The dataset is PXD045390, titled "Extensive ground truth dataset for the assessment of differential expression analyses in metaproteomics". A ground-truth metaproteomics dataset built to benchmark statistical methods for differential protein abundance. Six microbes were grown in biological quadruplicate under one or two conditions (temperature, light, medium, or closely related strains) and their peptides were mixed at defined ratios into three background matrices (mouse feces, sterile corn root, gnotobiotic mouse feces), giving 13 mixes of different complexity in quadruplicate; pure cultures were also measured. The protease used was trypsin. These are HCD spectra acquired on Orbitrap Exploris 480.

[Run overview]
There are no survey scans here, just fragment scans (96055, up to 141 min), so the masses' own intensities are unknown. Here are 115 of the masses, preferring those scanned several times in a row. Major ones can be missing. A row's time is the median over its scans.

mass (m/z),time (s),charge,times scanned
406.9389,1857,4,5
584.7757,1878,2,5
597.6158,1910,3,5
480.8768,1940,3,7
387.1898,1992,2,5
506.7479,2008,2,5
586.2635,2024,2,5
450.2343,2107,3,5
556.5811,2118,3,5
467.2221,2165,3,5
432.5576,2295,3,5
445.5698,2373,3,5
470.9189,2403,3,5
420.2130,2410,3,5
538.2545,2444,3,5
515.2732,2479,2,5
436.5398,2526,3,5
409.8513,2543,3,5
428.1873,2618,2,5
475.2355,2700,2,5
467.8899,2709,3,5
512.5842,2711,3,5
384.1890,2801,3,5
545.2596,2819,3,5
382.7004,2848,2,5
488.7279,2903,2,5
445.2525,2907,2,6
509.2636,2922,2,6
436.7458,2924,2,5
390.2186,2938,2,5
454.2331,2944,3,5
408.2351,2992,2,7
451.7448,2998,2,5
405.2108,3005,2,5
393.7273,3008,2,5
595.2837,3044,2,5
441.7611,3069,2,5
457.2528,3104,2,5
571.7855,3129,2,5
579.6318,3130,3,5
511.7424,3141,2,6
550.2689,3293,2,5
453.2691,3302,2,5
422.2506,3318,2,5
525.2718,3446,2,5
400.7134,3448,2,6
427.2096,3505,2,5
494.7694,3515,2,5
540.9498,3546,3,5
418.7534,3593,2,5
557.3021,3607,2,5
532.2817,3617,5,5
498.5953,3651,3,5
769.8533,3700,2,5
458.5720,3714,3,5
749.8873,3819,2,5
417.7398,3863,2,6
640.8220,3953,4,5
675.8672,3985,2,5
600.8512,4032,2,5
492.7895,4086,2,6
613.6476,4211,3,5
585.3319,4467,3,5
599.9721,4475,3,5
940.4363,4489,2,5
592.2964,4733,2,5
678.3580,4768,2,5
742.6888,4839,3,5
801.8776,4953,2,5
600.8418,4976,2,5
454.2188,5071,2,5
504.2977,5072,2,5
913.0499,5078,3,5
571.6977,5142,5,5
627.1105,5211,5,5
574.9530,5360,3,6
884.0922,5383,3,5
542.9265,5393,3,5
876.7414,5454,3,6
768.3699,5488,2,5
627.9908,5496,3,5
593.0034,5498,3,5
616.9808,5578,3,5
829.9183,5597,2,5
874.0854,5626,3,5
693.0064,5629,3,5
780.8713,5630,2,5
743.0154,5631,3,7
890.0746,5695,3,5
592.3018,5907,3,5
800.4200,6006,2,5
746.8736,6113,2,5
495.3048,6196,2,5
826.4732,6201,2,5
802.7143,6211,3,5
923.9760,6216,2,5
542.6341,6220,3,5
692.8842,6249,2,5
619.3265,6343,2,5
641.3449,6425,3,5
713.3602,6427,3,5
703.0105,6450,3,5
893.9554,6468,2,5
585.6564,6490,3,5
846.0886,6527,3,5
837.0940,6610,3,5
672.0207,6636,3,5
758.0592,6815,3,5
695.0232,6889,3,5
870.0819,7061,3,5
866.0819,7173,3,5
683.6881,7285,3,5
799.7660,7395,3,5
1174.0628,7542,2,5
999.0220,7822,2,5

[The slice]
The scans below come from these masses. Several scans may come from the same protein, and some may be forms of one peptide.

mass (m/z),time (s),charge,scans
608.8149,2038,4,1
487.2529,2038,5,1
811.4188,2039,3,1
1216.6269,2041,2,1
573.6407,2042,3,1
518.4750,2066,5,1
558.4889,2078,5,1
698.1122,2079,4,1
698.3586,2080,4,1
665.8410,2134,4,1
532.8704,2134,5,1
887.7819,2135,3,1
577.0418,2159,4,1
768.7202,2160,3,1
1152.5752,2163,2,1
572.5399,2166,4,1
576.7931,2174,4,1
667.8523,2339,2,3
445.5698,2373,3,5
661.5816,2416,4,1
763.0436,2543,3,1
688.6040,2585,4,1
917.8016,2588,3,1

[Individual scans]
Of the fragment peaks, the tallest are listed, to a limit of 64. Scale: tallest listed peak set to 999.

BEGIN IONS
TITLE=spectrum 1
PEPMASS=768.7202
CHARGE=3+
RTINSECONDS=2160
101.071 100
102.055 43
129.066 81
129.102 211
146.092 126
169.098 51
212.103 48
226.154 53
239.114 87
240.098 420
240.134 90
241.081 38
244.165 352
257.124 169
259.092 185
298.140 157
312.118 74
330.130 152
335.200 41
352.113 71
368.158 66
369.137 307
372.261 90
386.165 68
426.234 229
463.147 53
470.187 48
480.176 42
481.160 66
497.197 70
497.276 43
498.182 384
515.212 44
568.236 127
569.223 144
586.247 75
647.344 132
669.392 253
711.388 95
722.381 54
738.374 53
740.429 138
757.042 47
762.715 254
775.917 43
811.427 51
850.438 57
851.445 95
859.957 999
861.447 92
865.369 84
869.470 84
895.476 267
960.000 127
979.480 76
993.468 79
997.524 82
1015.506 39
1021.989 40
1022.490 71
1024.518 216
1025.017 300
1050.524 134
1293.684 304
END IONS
First choice: QQEEAPAEKPAQQEAPAEKPK
Certainty: confident
Labelled peaks:
y2 +PK	244.165
y3 +K	372.261
y6 +PAE	669.392
y6^2+	335.200
y7 +A	740.429
y8 +E	869.470
y9 +Q	997.524
y12 +PAQ	1293.684
y12^2+	647.344
y13^2+ +K	711.388
y14^2+ +E	775.917
y15^2+ +A	811.427
y16^2+ +P	859.957
y17^2+ +A	895.476
y18^2+ +E	960.000
y19^2+ +E	1024.518
b2 +QQ	257.124
b3 +E	386.165
b4 +E	515.212
b5 +A	586.247
y1-H2O	129.102
y2-H2O	226.154
y8-H2O^2+	426.234
y16-NH3^2+	851.445
y19-H2O^2+	1015.506
b2-H2O	239.114
b2-NH3	240.098
b3-H2O	368.158
b3-NH3	369.137
b4-H2O	497.197
b4-NH3	498.182
b5-H2O	568.236
b5-NH3	569.223
b8-H2O	865.369
b9-H2O	993.468
b19-H2O^2+	1021.989
b19-NH3^2+	1022.490
a1	101.071
p-H2O^3+	762.715
int AP	169.098
int APA	240.134
int EE-H2O	241.081
int EE	259.092
int EAP	298.140
int EEA-H2O	312.118
int EEA	330.130
imm E	102.055
y19^2+ isotope	1025.017

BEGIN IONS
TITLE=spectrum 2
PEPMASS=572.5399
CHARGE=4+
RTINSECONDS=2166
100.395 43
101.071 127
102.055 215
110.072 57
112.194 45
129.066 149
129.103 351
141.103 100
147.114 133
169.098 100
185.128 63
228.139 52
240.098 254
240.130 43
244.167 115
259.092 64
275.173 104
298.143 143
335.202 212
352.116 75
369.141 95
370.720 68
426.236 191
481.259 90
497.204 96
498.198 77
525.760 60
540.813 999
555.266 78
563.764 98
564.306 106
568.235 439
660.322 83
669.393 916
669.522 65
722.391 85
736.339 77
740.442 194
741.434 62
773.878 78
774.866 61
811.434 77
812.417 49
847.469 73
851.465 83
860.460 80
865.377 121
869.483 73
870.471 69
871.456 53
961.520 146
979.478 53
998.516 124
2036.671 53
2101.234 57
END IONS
Compared with scan 1, the neutral mass is about 17.01 Da lighter. Shared peaks include that scan's y2, y6, y6^2+, y7, y8 and y15^2+.
First choice: (pyro)-QQEEAPAEKPAQQEAPAEKPK
Certainty: probable
Labelled peaks:
y1 +K	147.114
y2 +P	244.167
y6	669.393
y6^2+	335.202
y7 +A	740.442
y7^2+	370.720
y8 +E	869.483
y15^2+	811.434
b2 +(pyro)-QQ	240.098
b3 +E	369.141
y1-H2O	129.103
y8-H2O	851.465
y8-H2O^2+	426.236
b3-NH3	352.116
int EAP	298.143
imm Q	101.071
imm E	102.055

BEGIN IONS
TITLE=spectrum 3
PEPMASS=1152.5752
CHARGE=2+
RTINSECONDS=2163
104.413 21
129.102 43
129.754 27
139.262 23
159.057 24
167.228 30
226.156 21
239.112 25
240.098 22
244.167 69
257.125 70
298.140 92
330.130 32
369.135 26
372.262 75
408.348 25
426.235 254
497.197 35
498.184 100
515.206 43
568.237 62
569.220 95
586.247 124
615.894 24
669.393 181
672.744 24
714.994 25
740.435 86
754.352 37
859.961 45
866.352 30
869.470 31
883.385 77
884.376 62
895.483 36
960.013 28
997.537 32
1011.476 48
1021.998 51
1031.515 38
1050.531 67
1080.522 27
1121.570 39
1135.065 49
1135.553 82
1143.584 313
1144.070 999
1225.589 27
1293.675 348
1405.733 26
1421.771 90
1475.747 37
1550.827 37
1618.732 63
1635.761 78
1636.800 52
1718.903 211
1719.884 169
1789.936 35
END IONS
The same neutral mass as scan 1, at another charge and at about the same time. The peaks in common include that scan's y6, y7, y8, y9, y12, y16^2+, y17^2+ and y18^2+.
First choice: QQEEAPAEKPAQQEAPAEKPK
Certainty: confident
Labelled peaks:
y2 +PK	244.167
y3 +K	372.262
y6 +PAE	669.393
y7 +A	740.435
y8 +E	869.470
y9 +Q	997.537
y12 +PAQ	1293.675
y13 +K	1421.771
y14 +E	1550.827
y16 +PA	1718.903
y16^2+	859.961
y17 +A	1789.936
y17^2+	895.483
y18^2+ +E	960.013
b2 +QQ	257.125
b4 +EE	515.206
b5 +A	586.247
b7 +PA	754.352
b8 +E	883.385
b9 +K	1011.476
b15	1635.761
y1-H2O	129.102
y2-H2O	226.156
b2-H2O	239.112
b2-NH3	240.098
b3-NH3	369.135
b4-H2O	497.197
b4-NH3	498.184
b5-H2O	568.237
b5-NH3	569.220
b8-NH3	866.352
b15-NH3	1618.732
b19-H2O^2+	1021.998
p-H2O^2+	1143.584
p-NH3^2+	1144.070
int EAP	298.140
int EEA	330.130
int PAEK	426.235

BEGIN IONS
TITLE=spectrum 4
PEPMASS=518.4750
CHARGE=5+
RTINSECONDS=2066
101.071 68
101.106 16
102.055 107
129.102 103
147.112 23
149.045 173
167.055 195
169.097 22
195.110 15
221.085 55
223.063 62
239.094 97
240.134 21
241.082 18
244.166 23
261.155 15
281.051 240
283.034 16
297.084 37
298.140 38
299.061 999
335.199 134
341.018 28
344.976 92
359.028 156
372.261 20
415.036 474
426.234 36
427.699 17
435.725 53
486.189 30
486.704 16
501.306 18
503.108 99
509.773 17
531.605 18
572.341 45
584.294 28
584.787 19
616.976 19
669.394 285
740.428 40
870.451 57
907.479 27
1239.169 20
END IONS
Against scan 1, this peptide measures about 284.20 Da heavier. The peaks in common include that scan's y2, y3, y6, y6^2+ and y7. Shifted by that mass: scan 1's b5 to 870.451 (b7 here).
First choice: RKQQEEAPAEKPAQQEAPAEKPK
Certainty: probable
Labelled peaks:
y1 +K	147.112
y2 +P	244.166
y3 +K	372.261
y4 +E	501.306
y5 +A	572.341
y6 +P	669.394
y6^2+	335.199
y7 +A	740.428
b7	870.451
b7^2+	435.725
b10^2+ +PAE	584.294
b16^3+	616.976
y1-H2O	129.102
y8-H2O^2+	426.234
imm Q	101.071
imm K	101.106
imm E	102.055

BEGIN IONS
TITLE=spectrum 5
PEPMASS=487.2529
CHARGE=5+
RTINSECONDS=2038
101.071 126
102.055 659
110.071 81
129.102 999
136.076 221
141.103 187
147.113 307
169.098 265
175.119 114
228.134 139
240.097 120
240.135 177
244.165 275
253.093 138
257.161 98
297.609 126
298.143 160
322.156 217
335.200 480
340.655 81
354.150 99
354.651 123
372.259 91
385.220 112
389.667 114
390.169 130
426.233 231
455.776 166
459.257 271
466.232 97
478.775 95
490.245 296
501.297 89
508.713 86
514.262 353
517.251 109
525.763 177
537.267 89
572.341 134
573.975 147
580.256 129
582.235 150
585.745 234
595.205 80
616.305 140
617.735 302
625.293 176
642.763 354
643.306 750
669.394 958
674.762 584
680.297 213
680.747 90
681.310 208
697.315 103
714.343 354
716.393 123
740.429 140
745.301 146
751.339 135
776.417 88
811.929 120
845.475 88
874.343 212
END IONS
Relative to scan 1, this peptide measures about 128.09 Da heavier. Shared peaks include scan 1's y2, y3, y6, y6^2+ and y7. Shifted by that mass: scan 1's b2 to 385.220 (b3 here), b3 to 514.262 (b4 here), b4 to 643.306 (b5 here), b5 to 714.343 (b6 here).
First choice: KQQEEAPAEKPAQQEAPAEKPK
Certainty: confident
Labelled peaks:
y1 +K	147.113
y2 +P	244.165
y3 +K	372.259
y5 +AE	572.341
y6 +P	669.394
y6^2+	335.200
y7 +A	740.429
b2 +KQ	257.161
b3 +Q	385.220
b4 +E	514.262
b5 +E	643.306
b5^2+	322.156
b6 +A	714.343
y1-H2O	129.102
y8-H2O^2+	426.233
b2-NH3	240.135
b5-H2O	625.293
b6-NH3	697.315
int EAP	298.143
imm Q	101.071
imm E	102.055
Probable second peptide in the scan: M(ox)RDYYEKPSQK, 3+, precursor 487.57. Ions: y4 459.257, b4 582.235, y6 716.393, b5 745.301, b6 874.343

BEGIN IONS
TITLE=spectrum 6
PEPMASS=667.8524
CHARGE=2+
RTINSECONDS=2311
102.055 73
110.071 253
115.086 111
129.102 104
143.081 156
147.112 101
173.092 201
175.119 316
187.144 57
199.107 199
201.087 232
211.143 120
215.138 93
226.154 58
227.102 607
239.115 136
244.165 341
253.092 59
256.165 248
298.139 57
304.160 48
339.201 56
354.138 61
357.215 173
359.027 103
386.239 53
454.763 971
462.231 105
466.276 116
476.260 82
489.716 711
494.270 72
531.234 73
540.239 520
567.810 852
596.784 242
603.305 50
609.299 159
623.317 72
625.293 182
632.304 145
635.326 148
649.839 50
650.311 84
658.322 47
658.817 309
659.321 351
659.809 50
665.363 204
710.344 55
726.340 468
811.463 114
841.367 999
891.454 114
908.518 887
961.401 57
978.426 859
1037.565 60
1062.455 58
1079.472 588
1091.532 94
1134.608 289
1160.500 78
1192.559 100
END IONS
First choice: AEPEPPKAEAAPK
Certainty: confident
Labelled peaks:
y1 +K	147.112
y2 +P	244.165
y4 +AA	386.239
y8	811.463
y9 +P	908.518
y9^2+	454.763
y10 +E	1037.565
y11 +P	1134.608
y11^2+	567.810
b2 +AE	201.087
b3 +P	298.139
b11	1091.532
y1-H2O	129.102
y2-H2O	226.154
a2	173.092
imm E	102.055
Probable second peptide in the scan: AALTHDTYSAER, 2+, precursor 667.82. Ions: b2 143.081, y1 175.119, b3 256.165, y2 304.160, b4 357.215, y4 462.231, b5 494.270, b6 609.299, y5 625.293, b7 710.344, y6 726.340, y7 841.367, y8 978.426, y9 1079.472, y10 1192.559

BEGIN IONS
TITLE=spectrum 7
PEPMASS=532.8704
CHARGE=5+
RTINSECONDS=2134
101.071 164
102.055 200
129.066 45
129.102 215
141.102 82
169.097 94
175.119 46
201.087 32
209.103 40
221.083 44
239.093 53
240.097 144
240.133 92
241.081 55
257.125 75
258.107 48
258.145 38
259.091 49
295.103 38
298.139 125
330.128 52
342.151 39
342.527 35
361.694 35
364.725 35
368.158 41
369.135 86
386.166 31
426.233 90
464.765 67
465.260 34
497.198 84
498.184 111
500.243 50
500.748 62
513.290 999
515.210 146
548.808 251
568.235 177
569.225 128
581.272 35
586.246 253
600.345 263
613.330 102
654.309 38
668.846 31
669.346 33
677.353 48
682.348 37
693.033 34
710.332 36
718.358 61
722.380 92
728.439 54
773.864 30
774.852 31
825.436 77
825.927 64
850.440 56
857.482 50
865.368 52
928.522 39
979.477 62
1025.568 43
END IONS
Compared with scan 1, this peptide measures about 356.18 Da heavier. Shared peaks include that scan's b2, b3, b4 and b5. Shifted by that mass, divided by the ion's charge: scan 1's y2 to 600.345 (y5 here), y3 to 728.439 (y6 here), y6 to 1025.568 (y9 here), y6^2+ to 513.290 (y9^2+ here), y12^2+ to 825.436 (y15^2+ here).
First choice: QQEEAPAEKPAQQEAPAEKPKAER
Certainty: confident
Labelled peaks:
y1 +R	175.119
y5	600.345
y6 +K	728.439
y6^2+	364.725
y7 +E	857.482
y8 +A	928.522
y8^2+	464.765
y9 +P	1025.568
y9^2+	513.290
y9^3+	342.527
y10^2+ +A	548.808
y11^2+ +E	613.330
y12^2+ +Q	677.353
y15^2+ +PAQ	825.436
b2 +QQ	257.125
b3 +E	386.166
b4 +E	515.210
b5 +A	586.246
b12^2+	654.309
y12-NH3^2+	668.846
b2-NH3	240.097
b3-H2O	368.158
b3-NH3	369.135
b4-H2O	497.198
b4-NH3	498.184
b5-H2O	568.235
b5-NH3	569.225
b8-H2O	865.368
b11-H2O^2+	581.272
b14-H2O^2+	773.864
a1	101.071
int AP-CO	141.102
int AP	169.097
int EA	201.087
int APA	240.133
int EE-H2O	241.081
int QE	258.107
int EK	258.145
int EE	259.091
int EAP	298.139
int EEA	330.128
int PAEK	426.233
imm E	102.055
y12-NH3^2+ isotope	669.346

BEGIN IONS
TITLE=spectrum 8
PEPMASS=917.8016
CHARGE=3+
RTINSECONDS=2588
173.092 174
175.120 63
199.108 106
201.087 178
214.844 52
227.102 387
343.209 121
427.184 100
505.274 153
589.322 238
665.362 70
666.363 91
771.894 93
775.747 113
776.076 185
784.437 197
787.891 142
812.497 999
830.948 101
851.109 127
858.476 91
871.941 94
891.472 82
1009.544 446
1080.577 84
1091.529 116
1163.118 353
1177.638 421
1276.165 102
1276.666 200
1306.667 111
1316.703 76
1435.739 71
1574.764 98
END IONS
Against scan 6, the neutral mass is about 1416.69 Da heavier. The peaks in common include that scan's b2 and b11. Shifted by that mass, divided by the ion's charge: scan 6's y9^2+ to 1163.118 (y22^2+ here), y11^2+ to 1276.165 (y24^2+ here).
First choice: AEPEPPKAEAAPKEEPAPQPESKPAR
Certainty: probable
Labelled peaks:
y1 +R	175.120
y3 +PA	343.209
y7	784.437
y9 +PQ	1009.544
y9^2+	505.274
y10 +A	1080.577
y11 +P	1177.638
y11^2+	589.322
y12 +E	1306.667
y13 +E	1435.739
y15^2+ +PK	830.948
y22^2+	1163.118
y24^2+ +PE	1276.165
y24^3+	851.109
b2 +AE	201.087
b4 +PE	427.184
b11	1091.529
b13 +PK	1316.703
b15 +EE	1574.764
b15^2+	787.891
b17^2+ +PA	871.941
a2	173.092
int EP-CO	199.108
int EP	227.102
y24^2+ isotope	1276.666

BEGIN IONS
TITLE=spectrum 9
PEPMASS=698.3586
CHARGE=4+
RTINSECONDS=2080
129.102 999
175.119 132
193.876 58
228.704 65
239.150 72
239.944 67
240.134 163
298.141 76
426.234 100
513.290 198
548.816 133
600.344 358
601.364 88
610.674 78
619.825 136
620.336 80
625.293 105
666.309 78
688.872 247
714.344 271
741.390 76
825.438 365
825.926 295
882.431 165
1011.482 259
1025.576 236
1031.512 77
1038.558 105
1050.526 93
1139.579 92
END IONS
First choice: KQQEEAPAEKPAQQEAPAEKPKAER isolated at M+2
Certainty: likely
Other possibilities: KQQEEAPAEKPAQQ(deam)EAPAEKPKAER isolated at M+1, unlikely; KQQEEAPAEKPAQ(deam)QEAPAEKPKAER isolated at M+1, unlikely
Labelled peaks, assuming the first:
y1 +R	175.119
y5	600.344
y9	1025.576
y9^2+	513.290
y10^2+ +A	548.816
y13^2+ +QQE	741.390
y15^2+ +PA	825.438
b6	714.344
b8 +PA	882.431
b9 +E	1011.482
b10 +K	1139.579
b2-H2O	239.150
b2-NH3	240.134
b5-H2O	625.293
int EAP	298.141
int PAEK	426.234

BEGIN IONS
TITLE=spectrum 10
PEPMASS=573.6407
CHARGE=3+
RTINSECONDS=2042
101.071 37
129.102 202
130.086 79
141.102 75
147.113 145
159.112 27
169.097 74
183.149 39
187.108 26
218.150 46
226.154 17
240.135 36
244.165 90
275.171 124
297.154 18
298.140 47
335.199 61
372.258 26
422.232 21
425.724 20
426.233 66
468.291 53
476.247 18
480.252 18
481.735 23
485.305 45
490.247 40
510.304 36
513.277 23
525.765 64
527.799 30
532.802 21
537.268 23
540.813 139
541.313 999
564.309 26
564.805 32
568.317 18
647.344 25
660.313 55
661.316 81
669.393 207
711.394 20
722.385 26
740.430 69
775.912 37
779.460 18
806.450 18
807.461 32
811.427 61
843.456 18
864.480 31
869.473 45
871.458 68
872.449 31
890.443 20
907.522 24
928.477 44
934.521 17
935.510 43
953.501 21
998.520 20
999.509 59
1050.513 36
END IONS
Against scan 3, the neutral mass is about 585.24 Da lighter. Recurring here: that scan's y2, y3, y6, y7 and y8. Moved by the same mass: scan 3's b9 to 426.233 (b4 here), b15 to 1050.513 (b10 here).
First choice: PAEKPAQQEAPAEKPK
Certainty: confident
Labelled peaks:
y1 +K	147.113
y2 +P	244.165
y3 +K	372.258
y6 +PAE	669.393
y6^2+	335.199
y7 +A	740.430
y8 +E	869.473
y12^2+	647.344
y13^2+ +K	711.394
y14^2+ +E	775.912
y15^2+ +A	811.427
b2 +PA	169.097
b3 +E	298.140
b4 +K	426.233
b7 +PAQ	722.385
b8^2+ +Q	425.724
b9^2+ +E	490.247
b10 +A	1050.513
b10^2+	525.765
y1-H2O	129.102
y1-NH3	130.086
y2-H2O	226.154
b9-NH3^2+	481.735
a2	141.102
int APA	240.135
int PAQ	297.154
imm Q	101.071

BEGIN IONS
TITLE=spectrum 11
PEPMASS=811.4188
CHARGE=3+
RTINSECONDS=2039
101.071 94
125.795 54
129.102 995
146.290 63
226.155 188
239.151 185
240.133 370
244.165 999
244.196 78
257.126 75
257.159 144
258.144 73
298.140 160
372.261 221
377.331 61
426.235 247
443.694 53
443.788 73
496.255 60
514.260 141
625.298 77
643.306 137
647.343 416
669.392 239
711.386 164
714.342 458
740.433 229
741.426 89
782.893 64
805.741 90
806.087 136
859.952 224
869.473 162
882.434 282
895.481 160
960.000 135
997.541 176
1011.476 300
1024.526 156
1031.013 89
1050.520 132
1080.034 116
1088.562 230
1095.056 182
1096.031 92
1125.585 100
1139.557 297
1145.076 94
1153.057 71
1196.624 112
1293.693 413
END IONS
The same neutral mass as scan 5, in a different charge state and at about the same time. Recurring here: that scan's b2, b4, b5, b6, y2, y3, y6 and y7.
First choice: KQQEEAPAEKPAQQEAPAEKPK
Certainty: confident
Labelled peaks:
y2 +PK	244.165
y3 +K	372.261
y6 +PAE	669.392
y7 +A	740.433
y8 +E	869.473
y9 +Q	997.541
y10 +Q	1125.585
y11 +A	1196.624
y12 +P	1293.693
y12^2+	647.343
y13^2+ +K	711.386
y16^2+ +PAE	859.952
y17^2+ +A	895.481
y18^2+ +E	960.000
y19^2+ +E	1024.526
y20^2+ +Q	1088.562
b2 +KQ	257.159
b4 +QE	514.260
b5 +E	643.306
b6 +A	714.342
b8 +PA	882.434
b9 +E	1011.476
b10 +K	1139.557
b19^2+	1031.013
b20^2+ +K	1095.056
y1-H2O	129.102
y2-H2O	226.155
y8-H2O^2+	426.235
y20-NH3^2+	1080.034
b2-H2O	239.151
b2-NH3	240.133
b4-H2O	496.255
b5-H2O	625.298
p-NH3^3+	805.741
int QQ	257.126
int EK	258.144
int EAP	298.140
imm Q	101.071

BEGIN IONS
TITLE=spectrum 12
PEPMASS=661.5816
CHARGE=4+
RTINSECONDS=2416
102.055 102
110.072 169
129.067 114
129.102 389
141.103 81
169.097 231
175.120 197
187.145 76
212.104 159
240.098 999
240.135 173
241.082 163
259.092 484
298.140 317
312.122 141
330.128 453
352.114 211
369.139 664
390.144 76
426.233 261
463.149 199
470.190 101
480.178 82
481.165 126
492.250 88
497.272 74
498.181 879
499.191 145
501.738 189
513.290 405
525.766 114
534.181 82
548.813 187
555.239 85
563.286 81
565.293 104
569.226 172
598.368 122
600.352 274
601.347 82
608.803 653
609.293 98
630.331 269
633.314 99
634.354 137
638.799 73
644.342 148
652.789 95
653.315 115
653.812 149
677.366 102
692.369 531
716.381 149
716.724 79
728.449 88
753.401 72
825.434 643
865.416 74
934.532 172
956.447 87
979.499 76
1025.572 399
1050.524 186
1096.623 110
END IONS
Relative to scan 7, this peptide measures about 17.02 Da lighter. Shared peaks include that scan's y1, y5, y6, y9, y9^2+, y10^2+, y12^2+ and y15^2+. Shifted by that mass: scan 7's b3 to 369.139, b4 to 498.181, b5 to 569.226.
First choice: (pyro)-QQEEAPAEKPAQQEAPAEKPKAER
Certainty: probable
Labelled peaks:
y1 +R	175.120
y5	600.352
y6 +K	728.449
y9 +PAE	1025.572
y9^2+	513.290
y10 +A	1096.623
y10^2+	548.813
y12^2+ +QE	677.366
y15^2+ +PAQ	825.434
y19^3+	692.369
b2 +(pyro)-QQ	240.098
b3 +E	369.139
b4 +E	498.181
b5 +A	569.226
b3-NH3	352.114
b4-H2O	480.178
b4-NH3	481.165
a2	212.104
a4	470.190
int AP-CO	141.103
int AP	169.097
int APA	240.135
int EE-H2O	241.082
int EE	259.092
int EAP	298.140
int EEA-H2O	312.122
int EEA	330.128
int PAEK	426.233
imm E	102.055

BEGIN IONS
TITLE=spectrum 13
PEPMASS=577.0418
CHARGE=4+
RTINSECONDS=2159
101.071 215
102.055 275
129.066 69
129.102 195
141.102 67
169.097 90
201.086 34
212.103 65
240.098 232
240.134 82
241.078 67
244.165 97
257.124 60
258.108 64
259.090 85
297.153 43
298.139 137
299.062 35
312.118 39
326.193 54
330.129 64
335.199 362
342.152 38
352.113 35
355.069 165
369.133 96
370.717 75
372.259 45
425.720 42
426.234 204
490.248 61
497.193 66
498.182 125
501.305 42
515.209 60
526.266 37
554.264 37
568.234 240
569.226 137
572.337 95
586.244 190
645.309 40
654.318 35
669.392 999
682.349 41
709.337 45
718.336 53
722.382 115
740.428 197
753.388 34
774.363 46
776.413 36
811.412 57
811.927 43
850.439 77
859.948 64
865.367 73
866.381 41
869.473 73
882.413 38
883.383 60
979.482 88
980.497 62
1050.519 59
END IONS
First choice: QQEEAPAEKPAQQEAPAEKPK isolated at M+1
Certainty: confident
Labelled peaks:
y2 +PK	244.165
y3 +K	372.259
y4 +E	501.305
y5 +A	572.337
y6 +P	669.392
y6^2+	335.199
y7 +A	740.428
y7^2+	370.717
y8 +E	869.473
y16^2+	859.948
b2 +QQ	257.124
b4 +EE	515.209
b5 +A	586.244
b8 +PAE	883.383
b12^2+	654.318
b13^2+ +Q	718.336
y1-H2O	129.102
y6-H2O^2+	326.193
y8-H2O^2+	426.234
y9-NH3	980.497
b2-NH3	240.098
b4-H2O	497.193
b4-NH3	498.182
b5-H2O	568.234
b8-H2O	865.367
b12-H2O^2+	645.309
b13-H2O^2+	709.337
a1	101.071
int AP-CO	141.102
int AP	169.097
int EA	201.086
int APA	240.134
int QE	258.108
int EE	259.090
int PAQ	297.153
int EAP	298.139
int EEA-H2O	312.118
int EEA	330.129
imm E	102.055

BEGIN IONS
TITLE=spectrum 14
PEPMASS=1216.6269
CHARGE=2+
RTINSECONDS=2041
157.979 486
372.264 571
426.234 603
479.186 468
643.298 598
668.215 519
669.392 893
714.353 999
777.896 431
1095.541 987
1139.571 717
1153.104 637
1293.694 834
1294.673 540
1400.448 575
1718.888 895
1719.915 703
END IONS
Same neutral mass as scan 11, at another charge and at about the same time. Recurring here: that scan's b5, b6, b10, y3, y6 and y12.
First choice: KQQEEAPAEKPAQQEAPAEKPK
Certainty: possible
Labelled peaks:
y3 +KPK	372.264
y6 +PAE	669.392
y12	1293.694
y16	1718.888
b5	643.298
b6 +A	714.353
b10	1139.571
int PAEK	426.234

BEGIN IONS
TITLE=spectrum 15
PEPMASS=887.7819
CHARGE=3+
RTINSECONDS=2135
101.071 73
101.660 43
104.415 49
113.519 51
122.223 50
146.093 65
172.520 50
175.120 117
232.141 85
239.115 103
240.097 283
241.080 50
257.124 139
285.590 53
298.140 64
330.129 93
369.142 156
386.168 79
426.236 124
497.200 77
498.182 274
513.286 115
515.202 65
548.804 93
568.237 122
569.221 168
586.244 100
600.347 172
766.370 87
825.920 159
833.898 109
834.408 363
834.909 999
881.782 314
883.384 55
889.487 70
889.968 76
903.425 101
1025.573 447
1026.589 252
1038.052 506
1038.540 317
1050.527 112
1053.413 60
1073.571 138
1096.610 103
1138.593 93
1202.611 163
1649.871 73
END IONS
First choice: QQEEAPAEKPAQQEAPAEKPKAER isolated at M+1
Certainty: probable
Labelled peaks:
y1 +R	175.120
y5	600.347
y9	1025.573
y9^2+	513.286
y10 +A	1096.610
y10^2+	548.804
y15	1649.871
y16^2+ +K	889.487
y19^2+ +PAE	1038.052
y20^2+ +A	1073.571
y22^2+ +EE	1202.611
b2 +QQ	257.124
b3 +E	386.168
b4 +E	515.202
b5 +A	586.244
b8 +PAE	883.384
b2-H2O	239.115
b2-NH3	240.097
b3-NH3	369.142
b4-H2O	497.200
b4-NH3	498.182
b5-H2O	568.237
b5-NH3	569.221
a1	101.071
p-NH3^3+	881.782
int EAP	298.140
int EEA	330.129
int PAEK	426.236

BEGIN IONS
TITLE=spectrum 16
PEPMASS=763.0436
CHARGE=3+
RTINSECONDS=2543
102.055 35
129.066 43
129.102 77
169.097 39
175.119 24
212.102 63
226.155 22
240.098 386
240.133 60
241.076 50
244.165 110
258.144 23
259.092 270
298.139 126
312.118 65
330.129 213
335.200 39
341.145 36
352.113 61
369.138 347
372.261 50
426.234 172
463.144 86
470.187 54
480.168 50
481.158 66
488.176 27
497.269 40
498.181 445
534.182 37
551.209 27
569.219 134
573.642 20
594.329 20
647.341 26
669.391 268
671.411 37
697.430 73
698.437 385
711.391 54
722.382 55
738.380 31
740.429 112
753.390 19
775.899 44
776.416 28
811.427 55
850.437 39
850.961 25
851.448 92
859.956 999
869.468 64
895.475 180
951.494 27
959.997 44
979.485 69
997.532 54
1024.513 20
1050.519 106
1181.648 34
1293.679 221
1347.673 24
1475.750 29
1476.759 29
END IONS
Same neutral mass as scan 2, in a different charge state, but 6 min later. Shared peaks include scan 2's b2, b3, y2, y6, y6^2+, y7, y8 and y15^2+.
First choice: (pyro)-QQEEAPAEKPAQQEAPAEKPK
Certainty: confident
Labelled peaks:
y2 +PK	244.165
y3 +K	372.261
y6 +PAE	669.391
y6^2+	335.200
y7 +A	740.429
y8 +E	869.468
y9 +Q	997.532
y12 +PAQ	1293.679
y12^2+	647.341
y13^2+ +K	711.391
y15^2+ +AE	811.427
y16^2+ +P	859.956
y17^2+ +A	895.475
y18^2+ +E	959.997
y19^2+ +E	1024.513
b2 +(pyro)-QQ	240.098
b3 +E	369.138
b4 +E	498.181
b5 +A	569.219
y1-H2O	129.102
y2-H2O	226.155
y8-H2O^2+	426.234
b3-NH3	352.113
b4-H2O	480.168
b4-NH3	481.158
b5-H2O	551.209
a2	212.102
a3	341.145
a4	470.187
int AP	169.097
int APA	240.133
int EK	258.144
int EE	259.092
int EAP	298.139
int EEA-H2O	312.118
int EEA	330.129
imm E	102.055

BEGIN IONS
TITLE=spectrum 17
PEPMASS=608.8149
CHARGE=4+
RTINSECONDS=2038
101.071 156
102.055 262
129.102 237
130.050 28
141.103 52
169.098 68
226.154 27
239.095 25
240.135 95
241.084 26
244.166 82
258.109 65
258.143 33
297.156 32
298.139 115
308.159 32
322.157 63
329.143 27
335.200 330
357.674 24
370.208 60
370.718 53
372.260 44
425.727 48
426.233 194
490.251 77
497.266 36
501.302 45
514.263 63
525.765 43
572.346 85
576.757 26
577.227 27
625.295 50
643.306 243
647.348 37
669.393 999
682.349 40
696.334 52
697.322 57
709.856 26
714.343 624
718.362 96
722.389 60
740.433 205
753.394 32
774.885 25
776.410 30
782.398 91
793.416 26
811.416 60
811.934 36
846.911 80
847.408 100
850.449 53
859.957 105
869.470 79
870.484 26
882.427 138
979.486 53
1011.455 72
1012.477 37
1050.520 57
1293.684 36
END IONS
Same neutral mass as scan 5, in a different charge state and at about the same time. Recurring here: that scan's b5^2+, b6, y2, y3, y5, y6, y6^2+ and y7.
First choice: KQQEEAPAEKPAQQEAPAEKPK
Certainty: confident
Labelled peaks:
y2 +PK	244.166
y3 +K	372.260
y4 +E	501.302
y5 +A	572.346
y6 +P	669.393
y6^2+	335.200
y7 +A	740.433
y7^2+	370.718
y8 +E	869.470
y12	1293.684
y12^2+	647.348
y16^2+	859.957
b4	514.263
b5 +E	643.306
b5^2+	322.157
b6 +A	714.343
b6^2+	357.674
b8 +PA	882.427
b13^2+	718.362
b14^2+ +Q	782.398
b15^2+ +E	846.911
y1-H2O	129.102
y2-H2O	226.154
y8-H2O^2+	426.233
b2-NH3	240.135
b5-H2O	625.295
b6-H2O	696.334
b6-NH3	697.322
b13-NH3^2+	709.856
p^3+	811.416
int AP-CO	141.103
int AP	169.098
int QE	258.109
int EK	258.143
int PAQ	297.156
int EAP	298.139
int QEA	329.143
imm Q	101.071
imm E	102.055
b15^2+ isotope	847.408

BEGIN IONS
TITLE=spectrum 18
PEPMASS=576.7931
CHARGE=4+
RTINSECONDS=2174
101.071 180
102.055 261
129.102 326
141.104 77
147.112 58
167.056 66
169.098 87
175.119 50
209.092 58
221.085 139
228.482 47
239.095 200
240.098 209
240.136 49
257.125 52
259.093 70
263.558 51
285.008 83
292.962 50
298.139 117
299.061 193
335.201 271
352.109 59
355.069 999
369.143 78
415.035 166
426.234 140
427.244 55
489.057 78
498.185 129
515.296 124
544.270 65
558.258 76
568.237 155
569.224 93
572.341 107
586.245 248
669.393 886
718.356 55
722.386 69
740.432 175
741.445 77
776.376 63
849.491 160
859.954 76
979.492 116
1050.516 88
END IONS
Same neutral mass as scan 1, in a different charge state and at about the same time. Shared peaks include scan 1's b2, b5, y6, y6^2+, y7 and y16^2+.
First choice: QQEEAPAEKPAQQEAPAEKPK
Certainty: probable
Labelled peaks:
y1 +K	147.112
y5	572.341
y6 +P	669.393
y6^2+	335.201
y7 +A	740.432
y16^2+	859.954
b2 +QQ	257.125
b5 +EEA	586.245
y1-H2O	129.102
y8-H2O^2+	426.234
b2-NH3	240.098
b3-NH3	369.143
b4-NH3	498.185
b5-H2O	568.237
b5-NH3	569.224
a1	101.071
int AP-CO	141.104
int AP	169.098
int APA	240.136
int EE	259.093
int EAP	298.139
imm E	102.055

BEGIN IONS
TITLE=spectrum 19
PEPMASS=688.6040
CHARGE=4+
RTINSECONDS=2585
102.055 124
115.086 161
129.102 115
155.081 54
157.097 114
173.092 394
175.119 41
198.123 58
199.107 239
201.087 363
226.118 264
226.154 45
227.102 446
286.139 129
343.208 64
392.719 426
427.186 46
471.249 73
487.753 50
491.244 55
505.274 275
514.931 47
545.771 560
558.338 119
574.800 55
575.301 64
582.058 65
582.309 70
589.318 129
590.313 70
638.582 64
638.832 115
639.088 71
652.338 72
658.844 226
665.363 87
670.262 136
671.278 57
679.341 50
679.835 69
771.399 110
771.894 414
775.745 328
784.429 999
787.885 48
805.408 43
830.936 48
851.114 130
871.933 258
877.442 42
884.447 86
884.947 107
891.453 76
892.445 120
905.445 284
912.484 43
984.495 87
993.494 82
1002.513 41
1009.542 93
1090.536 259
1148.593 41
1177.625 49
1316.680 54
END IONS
Same neutral mass as scan 8, at another charge and at about the same time. Shared peaks include scan 8's y3, y7, y9, y9^2+, y11, y11^2+, y15^2+ and y24^3+.
First choice: AEPEPPKAEAAPKEEPAPQPESKPAR
Certainty: probable
Labelled peaks:
y1 +R	175.119
y3 +PA	343.208
y5 +SK	558.338
y7 +PE	784.429
y7^2+	392.719
y8 +Q	912.484
y9 +P	1009.542
y9^2+	505.274
y11 +PA	1177.625
y11^2+	589.318
y15^2+	830.936
y22^3+	775.745
y24^3+ +PE	851.114
y24^4+	638.582
b2 +AE	201.087
b4 +PE	427.186
b13	1316.680
b13^2+	658.844
b15^2+ +EE	787.885
b17^2+ +PA	871.933
b19^2+ +PQ	984.495
y19-NH3^2+	993.494
a2	173.092
int PQ-CO	198.123
int EP-CO	199.107
int PQ	226.118
int PK	226.154
int EP	227.102
imm E	102.055
y24^4+ isotope	638.832
y24^4+ 2nd isotope	639.088

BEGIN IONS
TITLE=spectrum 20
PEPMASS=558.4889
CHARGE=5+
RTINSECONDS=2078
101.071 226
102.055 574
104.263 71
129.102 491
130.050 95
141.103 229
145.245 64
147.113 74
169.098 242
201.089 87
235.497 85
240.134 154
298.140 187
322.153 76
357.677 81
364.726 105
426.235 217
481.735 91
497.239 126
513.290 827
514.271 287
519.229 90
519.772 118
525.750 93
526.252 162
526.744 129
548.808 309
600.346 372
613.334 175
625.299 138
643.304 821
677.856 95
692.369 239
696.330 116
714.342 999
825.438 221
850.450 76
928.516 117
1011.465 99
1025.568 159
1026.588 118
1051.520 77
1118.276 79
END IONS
Compared with scan 7, the neutral mass is about 128.09 Da heavier. Shared peaks include that scan's y5, y6^2+, y8, y9, y9^2+, y10^2+, y11^2+ and y15^2+. Moved by the same mass: scan 7's b3 to 514.271 (b4 here), b4 to 643.304 (b5 here), b5 to 714.342 (b6 here).
First choice: KQQEEAPAEKPAQQEAPAEKPKAER
Certainty: probable
Labelled peaks:
y5	600.346
y6^2+ +K	364.726
y8 +AE	928.516
y9 +P	1025.568
y9^2+	513.290
y10^2+ +A	548.808
y11^2+ +E	613.334
y15^2+	825.438
y19^3+	692.369
b4	514.271
b5 +E	643.304
b5^2+	322.153
b6 +A	714.342
b6^2+	357.677
b9 +PAE	1011.465
b2-NH3	240.134
b4-NH3	497.239
b5-H2O	625.299
b6-H2O	696.330
int AP-CO	141.103
int AP	169.098
int EAP	298.140
int PAEK	426.235
imm Q	101.071
imm E	102.055

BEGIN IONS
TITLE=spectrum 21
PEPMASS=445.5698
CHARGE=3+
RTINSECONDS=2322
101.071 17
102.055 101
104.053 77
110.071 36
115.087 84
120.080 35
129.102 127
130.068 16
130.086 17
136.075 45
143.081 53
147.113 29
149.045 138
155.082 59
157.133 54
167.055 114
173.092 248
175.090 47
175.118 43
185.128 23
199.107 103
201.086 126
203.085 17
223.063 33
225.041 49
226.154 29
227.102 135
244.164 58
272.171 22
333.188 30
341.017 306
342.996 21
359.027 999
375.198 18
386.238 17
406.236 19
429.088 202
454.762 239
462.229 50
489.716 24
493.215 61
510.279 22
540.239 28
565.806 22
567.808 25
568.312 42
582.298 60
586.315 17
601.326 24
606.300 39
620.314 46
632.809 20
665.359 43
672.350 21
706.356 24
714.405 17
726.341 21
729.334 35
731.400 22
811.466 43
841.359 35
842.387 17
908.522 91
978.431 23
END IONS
Same neutral mass as scan 6, at another charge and at about the same time. Recurring here: scan 6's b2, y1, y2, y4, y8, y9, y9^2+ and y11^2+.
First choice: AEPEPPKAEAAPK
Certainty: confident
Labelled peaks:
y1 +K	147.113
y2 +P	244.164
y4 +AA	386.238
y6 +AE	586.315
y7 +K	714.405
y8 +P	811.466
y8^2+	406.236
y9 +P	908.522
y9^2+	454.762
y11^2+ +PE	567.808
b2 +AE	201.086
b7^2+	375.198
y1-H2O	129.102
y1-NH3	130.086
y2-H2O	226.154
y6-H2O	568.312
y10-H2O^2+	510.279
a2	173.092
imm E	102.055

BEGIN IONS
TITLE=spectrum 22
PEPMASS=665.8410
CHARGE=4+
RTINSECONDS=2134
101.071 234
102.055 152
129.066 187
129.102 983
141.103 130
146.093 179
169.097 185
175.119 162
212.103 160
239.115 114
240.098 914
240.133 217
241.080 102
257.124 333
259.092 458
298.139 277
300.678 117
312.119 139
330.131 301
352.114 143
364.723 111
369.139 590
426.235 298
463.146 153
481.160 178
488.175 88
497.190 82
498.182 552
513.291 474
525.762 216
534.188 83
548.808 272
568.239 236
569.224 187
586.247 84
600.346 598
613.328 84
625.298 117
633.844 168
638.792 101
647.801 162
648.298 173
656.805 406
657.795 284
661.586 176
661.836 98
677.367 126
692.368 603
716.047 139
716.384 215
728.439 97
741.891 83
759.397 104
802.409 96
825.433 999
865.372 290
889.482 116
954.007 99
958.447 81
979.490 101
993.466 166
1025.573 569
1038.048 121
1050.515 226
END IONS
The same neutral mass as scan 7, at another charge and at about the same time. The peaks in common include that scan's y5, y6, y6^2+, y9, y9^2+, y10^2+, y11^2+ and y15^2+.
First choice: QQEEAPAEKPAQQEAPAEKPKAER
Certainty: confident
Labelled peaks:
y1 +R	175.119
y5	600.346
y5^2+	300.678
y6 +K	728.439
y6^2+	364.723
y9 +PAE	1025.573
y9^2+	513.291
y10^2+ +A	548.808
y11^2+ +E	613.328
y15^2+	825.433
y16^2+ +K	889.482
y17^2+ +E	954.007
y19^2+ +PA	1038.048
y19^3+	692.368
y20^3+ +A	716.047
b2 +QQ	257.124
b5 +EEA	586.247
b2-H2O	239.115
b2-NH3	240.098
b3-NH3	369.139
b4-NH3	498.182
b5-H2O	568.239
b5-NH3	569.224
b8-H2O	865.372
b9-H2O	993.466
a1	101.071
p-NH3^4+	661.586
int AP-CO	141.103
int AP	169.097
int APA	240.133
int EE-H2O	241.080
int EE	259.092
int EAP	298.139
int EEA-H2O	312.119
int EEA	330.131
int PAEK	426.235
int PAQQEA	625.298
imm E	102.055
p-NH3^4+ isotope	661.836
y20^3+ isotope	716.384

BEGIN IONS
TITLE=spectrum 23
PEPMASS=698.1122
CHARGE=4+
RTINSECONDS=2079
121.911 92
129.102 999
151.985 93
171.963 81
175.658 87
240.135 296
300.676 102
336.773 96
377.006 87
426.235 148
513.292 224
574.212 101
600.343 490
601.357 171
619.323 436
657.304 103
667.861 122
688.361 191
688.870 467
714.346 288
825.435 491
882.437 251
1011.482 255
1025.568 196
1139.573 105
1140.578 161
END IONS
First choice: KQQEEAPAEKPAQQEAPAEKPKAER isolated at M+1
Certainty: probable
Labelled peaks:
y5	600.343
y5^2+	300.676
y9	1025.568
y9^2+	513.292
y15^2+	825.435
b6	714.346
b8 +PA	882.437
b9 +E	1011.482
b10 +K	1139.573
b2-NH3	240.135
int PAEK	426.235
b10 isotope	1140.578

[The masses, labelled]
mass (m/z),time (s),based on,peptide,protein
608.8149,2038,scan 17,KQQEEAPAEKPAQQEAPAEKPK,OmpA family protein (Q1MFN3)
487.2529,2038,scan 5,KQQEEAPAEKPAQQEAPAEKPK,OmpA family protein (Q1MFN3)
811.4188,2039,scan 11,KQQEEAPAEKPAQQEAPAEKPK,OmpA family protein (Q1MFN3)
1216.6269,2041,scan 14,KQQEEAPAEKPAQQEAPAEKPK (uncertain),"OmpA family protein (Q1MFN3), if the peptide is right"
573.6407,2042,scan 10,PAEKPAQQEAPAEKPK,OmpA family protein (Q1MFN3)
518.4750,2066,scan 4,RKQQEEAPAEKPAQQEAPAEKPK,OmpA family protein (Q1MFN3)
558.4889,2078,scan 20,KQQEEAPAEKPAQQEAPAEKPKAER,OmpA family protein (Q1MFN3)
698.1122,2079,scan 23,KQQEEAPAEKPAQQEAPAEKPKAER isolated at M+1,OmpA family protein (Q1MFN3)
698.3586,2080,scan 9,KQQEEAPAEKPAQQEAPAEKPKAER isolated at M+2 (uncertain),OmpA family protein (Q1MFN3)
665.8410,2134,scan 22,QQEEAPAEKPAQQEAPAEKPKAER,OmpA family protein (Q1MFN3)
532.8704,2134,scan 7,QQEEAPAEKPAQQEAPAEKPKAER,OmpA family protein (Q1MFN3)
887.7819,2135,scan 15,QQEEAPAEKPAQQEAPAEKPKAER isolated at M+1,OmpA family protein (Q1MFN3)
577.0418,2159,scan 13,QQEEAPAEKPAQQEAPAEKPK isolated at M+1,OmpA family protein (Q1MFN3)
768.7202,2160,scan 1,QQEEAPAEKPAQQEAPAEKPK,OmpA family protein (Q1MFN3)
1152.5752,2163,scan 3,QQEEAPAEKPAQQEAPAEKPK,OmpA family protein (Q1MFN3)
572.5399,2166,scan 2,(pyro)-QQEEAPAEKPAQQEAPAEKPK,OmpA family protein (Q1MFN3)
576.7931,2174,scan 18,QQEEAPAEKPAQQEAPAEKPK,OmpA family protein (Q1MFN3)
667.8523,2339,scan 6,AEPEPPKAEAAPK,OmpA family protein (Q1MFN3)
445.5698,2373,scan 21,AEPEPPKAEAAPK,OmpA family protein (Q1MFN3)
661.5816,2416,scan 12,(pyro)-QQEEAPAEKPAQQEAPAEKPKAER,OmpA family protein (Q1MFN3)
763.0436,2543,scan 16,(pyro)-QQEEAPAEKPAQQEAPAEKPK,OmpA family protein (Q1MFN3)
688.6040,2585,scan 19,AEPEPPKAEAAPKEEPAPQPESKPAR,OmpA family protein (Q1MFN3)
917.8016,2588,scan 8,AEPEPPKAEAAPKEEPAPQPESKPAR,OmpA family protein (Q1MFN3)

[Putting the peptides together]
- Scans 1, 2, 3, 4, 5, 6, 7, 8, 9, 10, 11, 12, 13, 15, 16, 17, 18, 19, 20, 21, 22 and 23: 8 peptides of OmpA family protein (RL2752, Q1MFN3, Rhizobium johnstonii). These scans cover residues 66-91 and 101-126 of its 729 residues. Scan 14 may belong here too.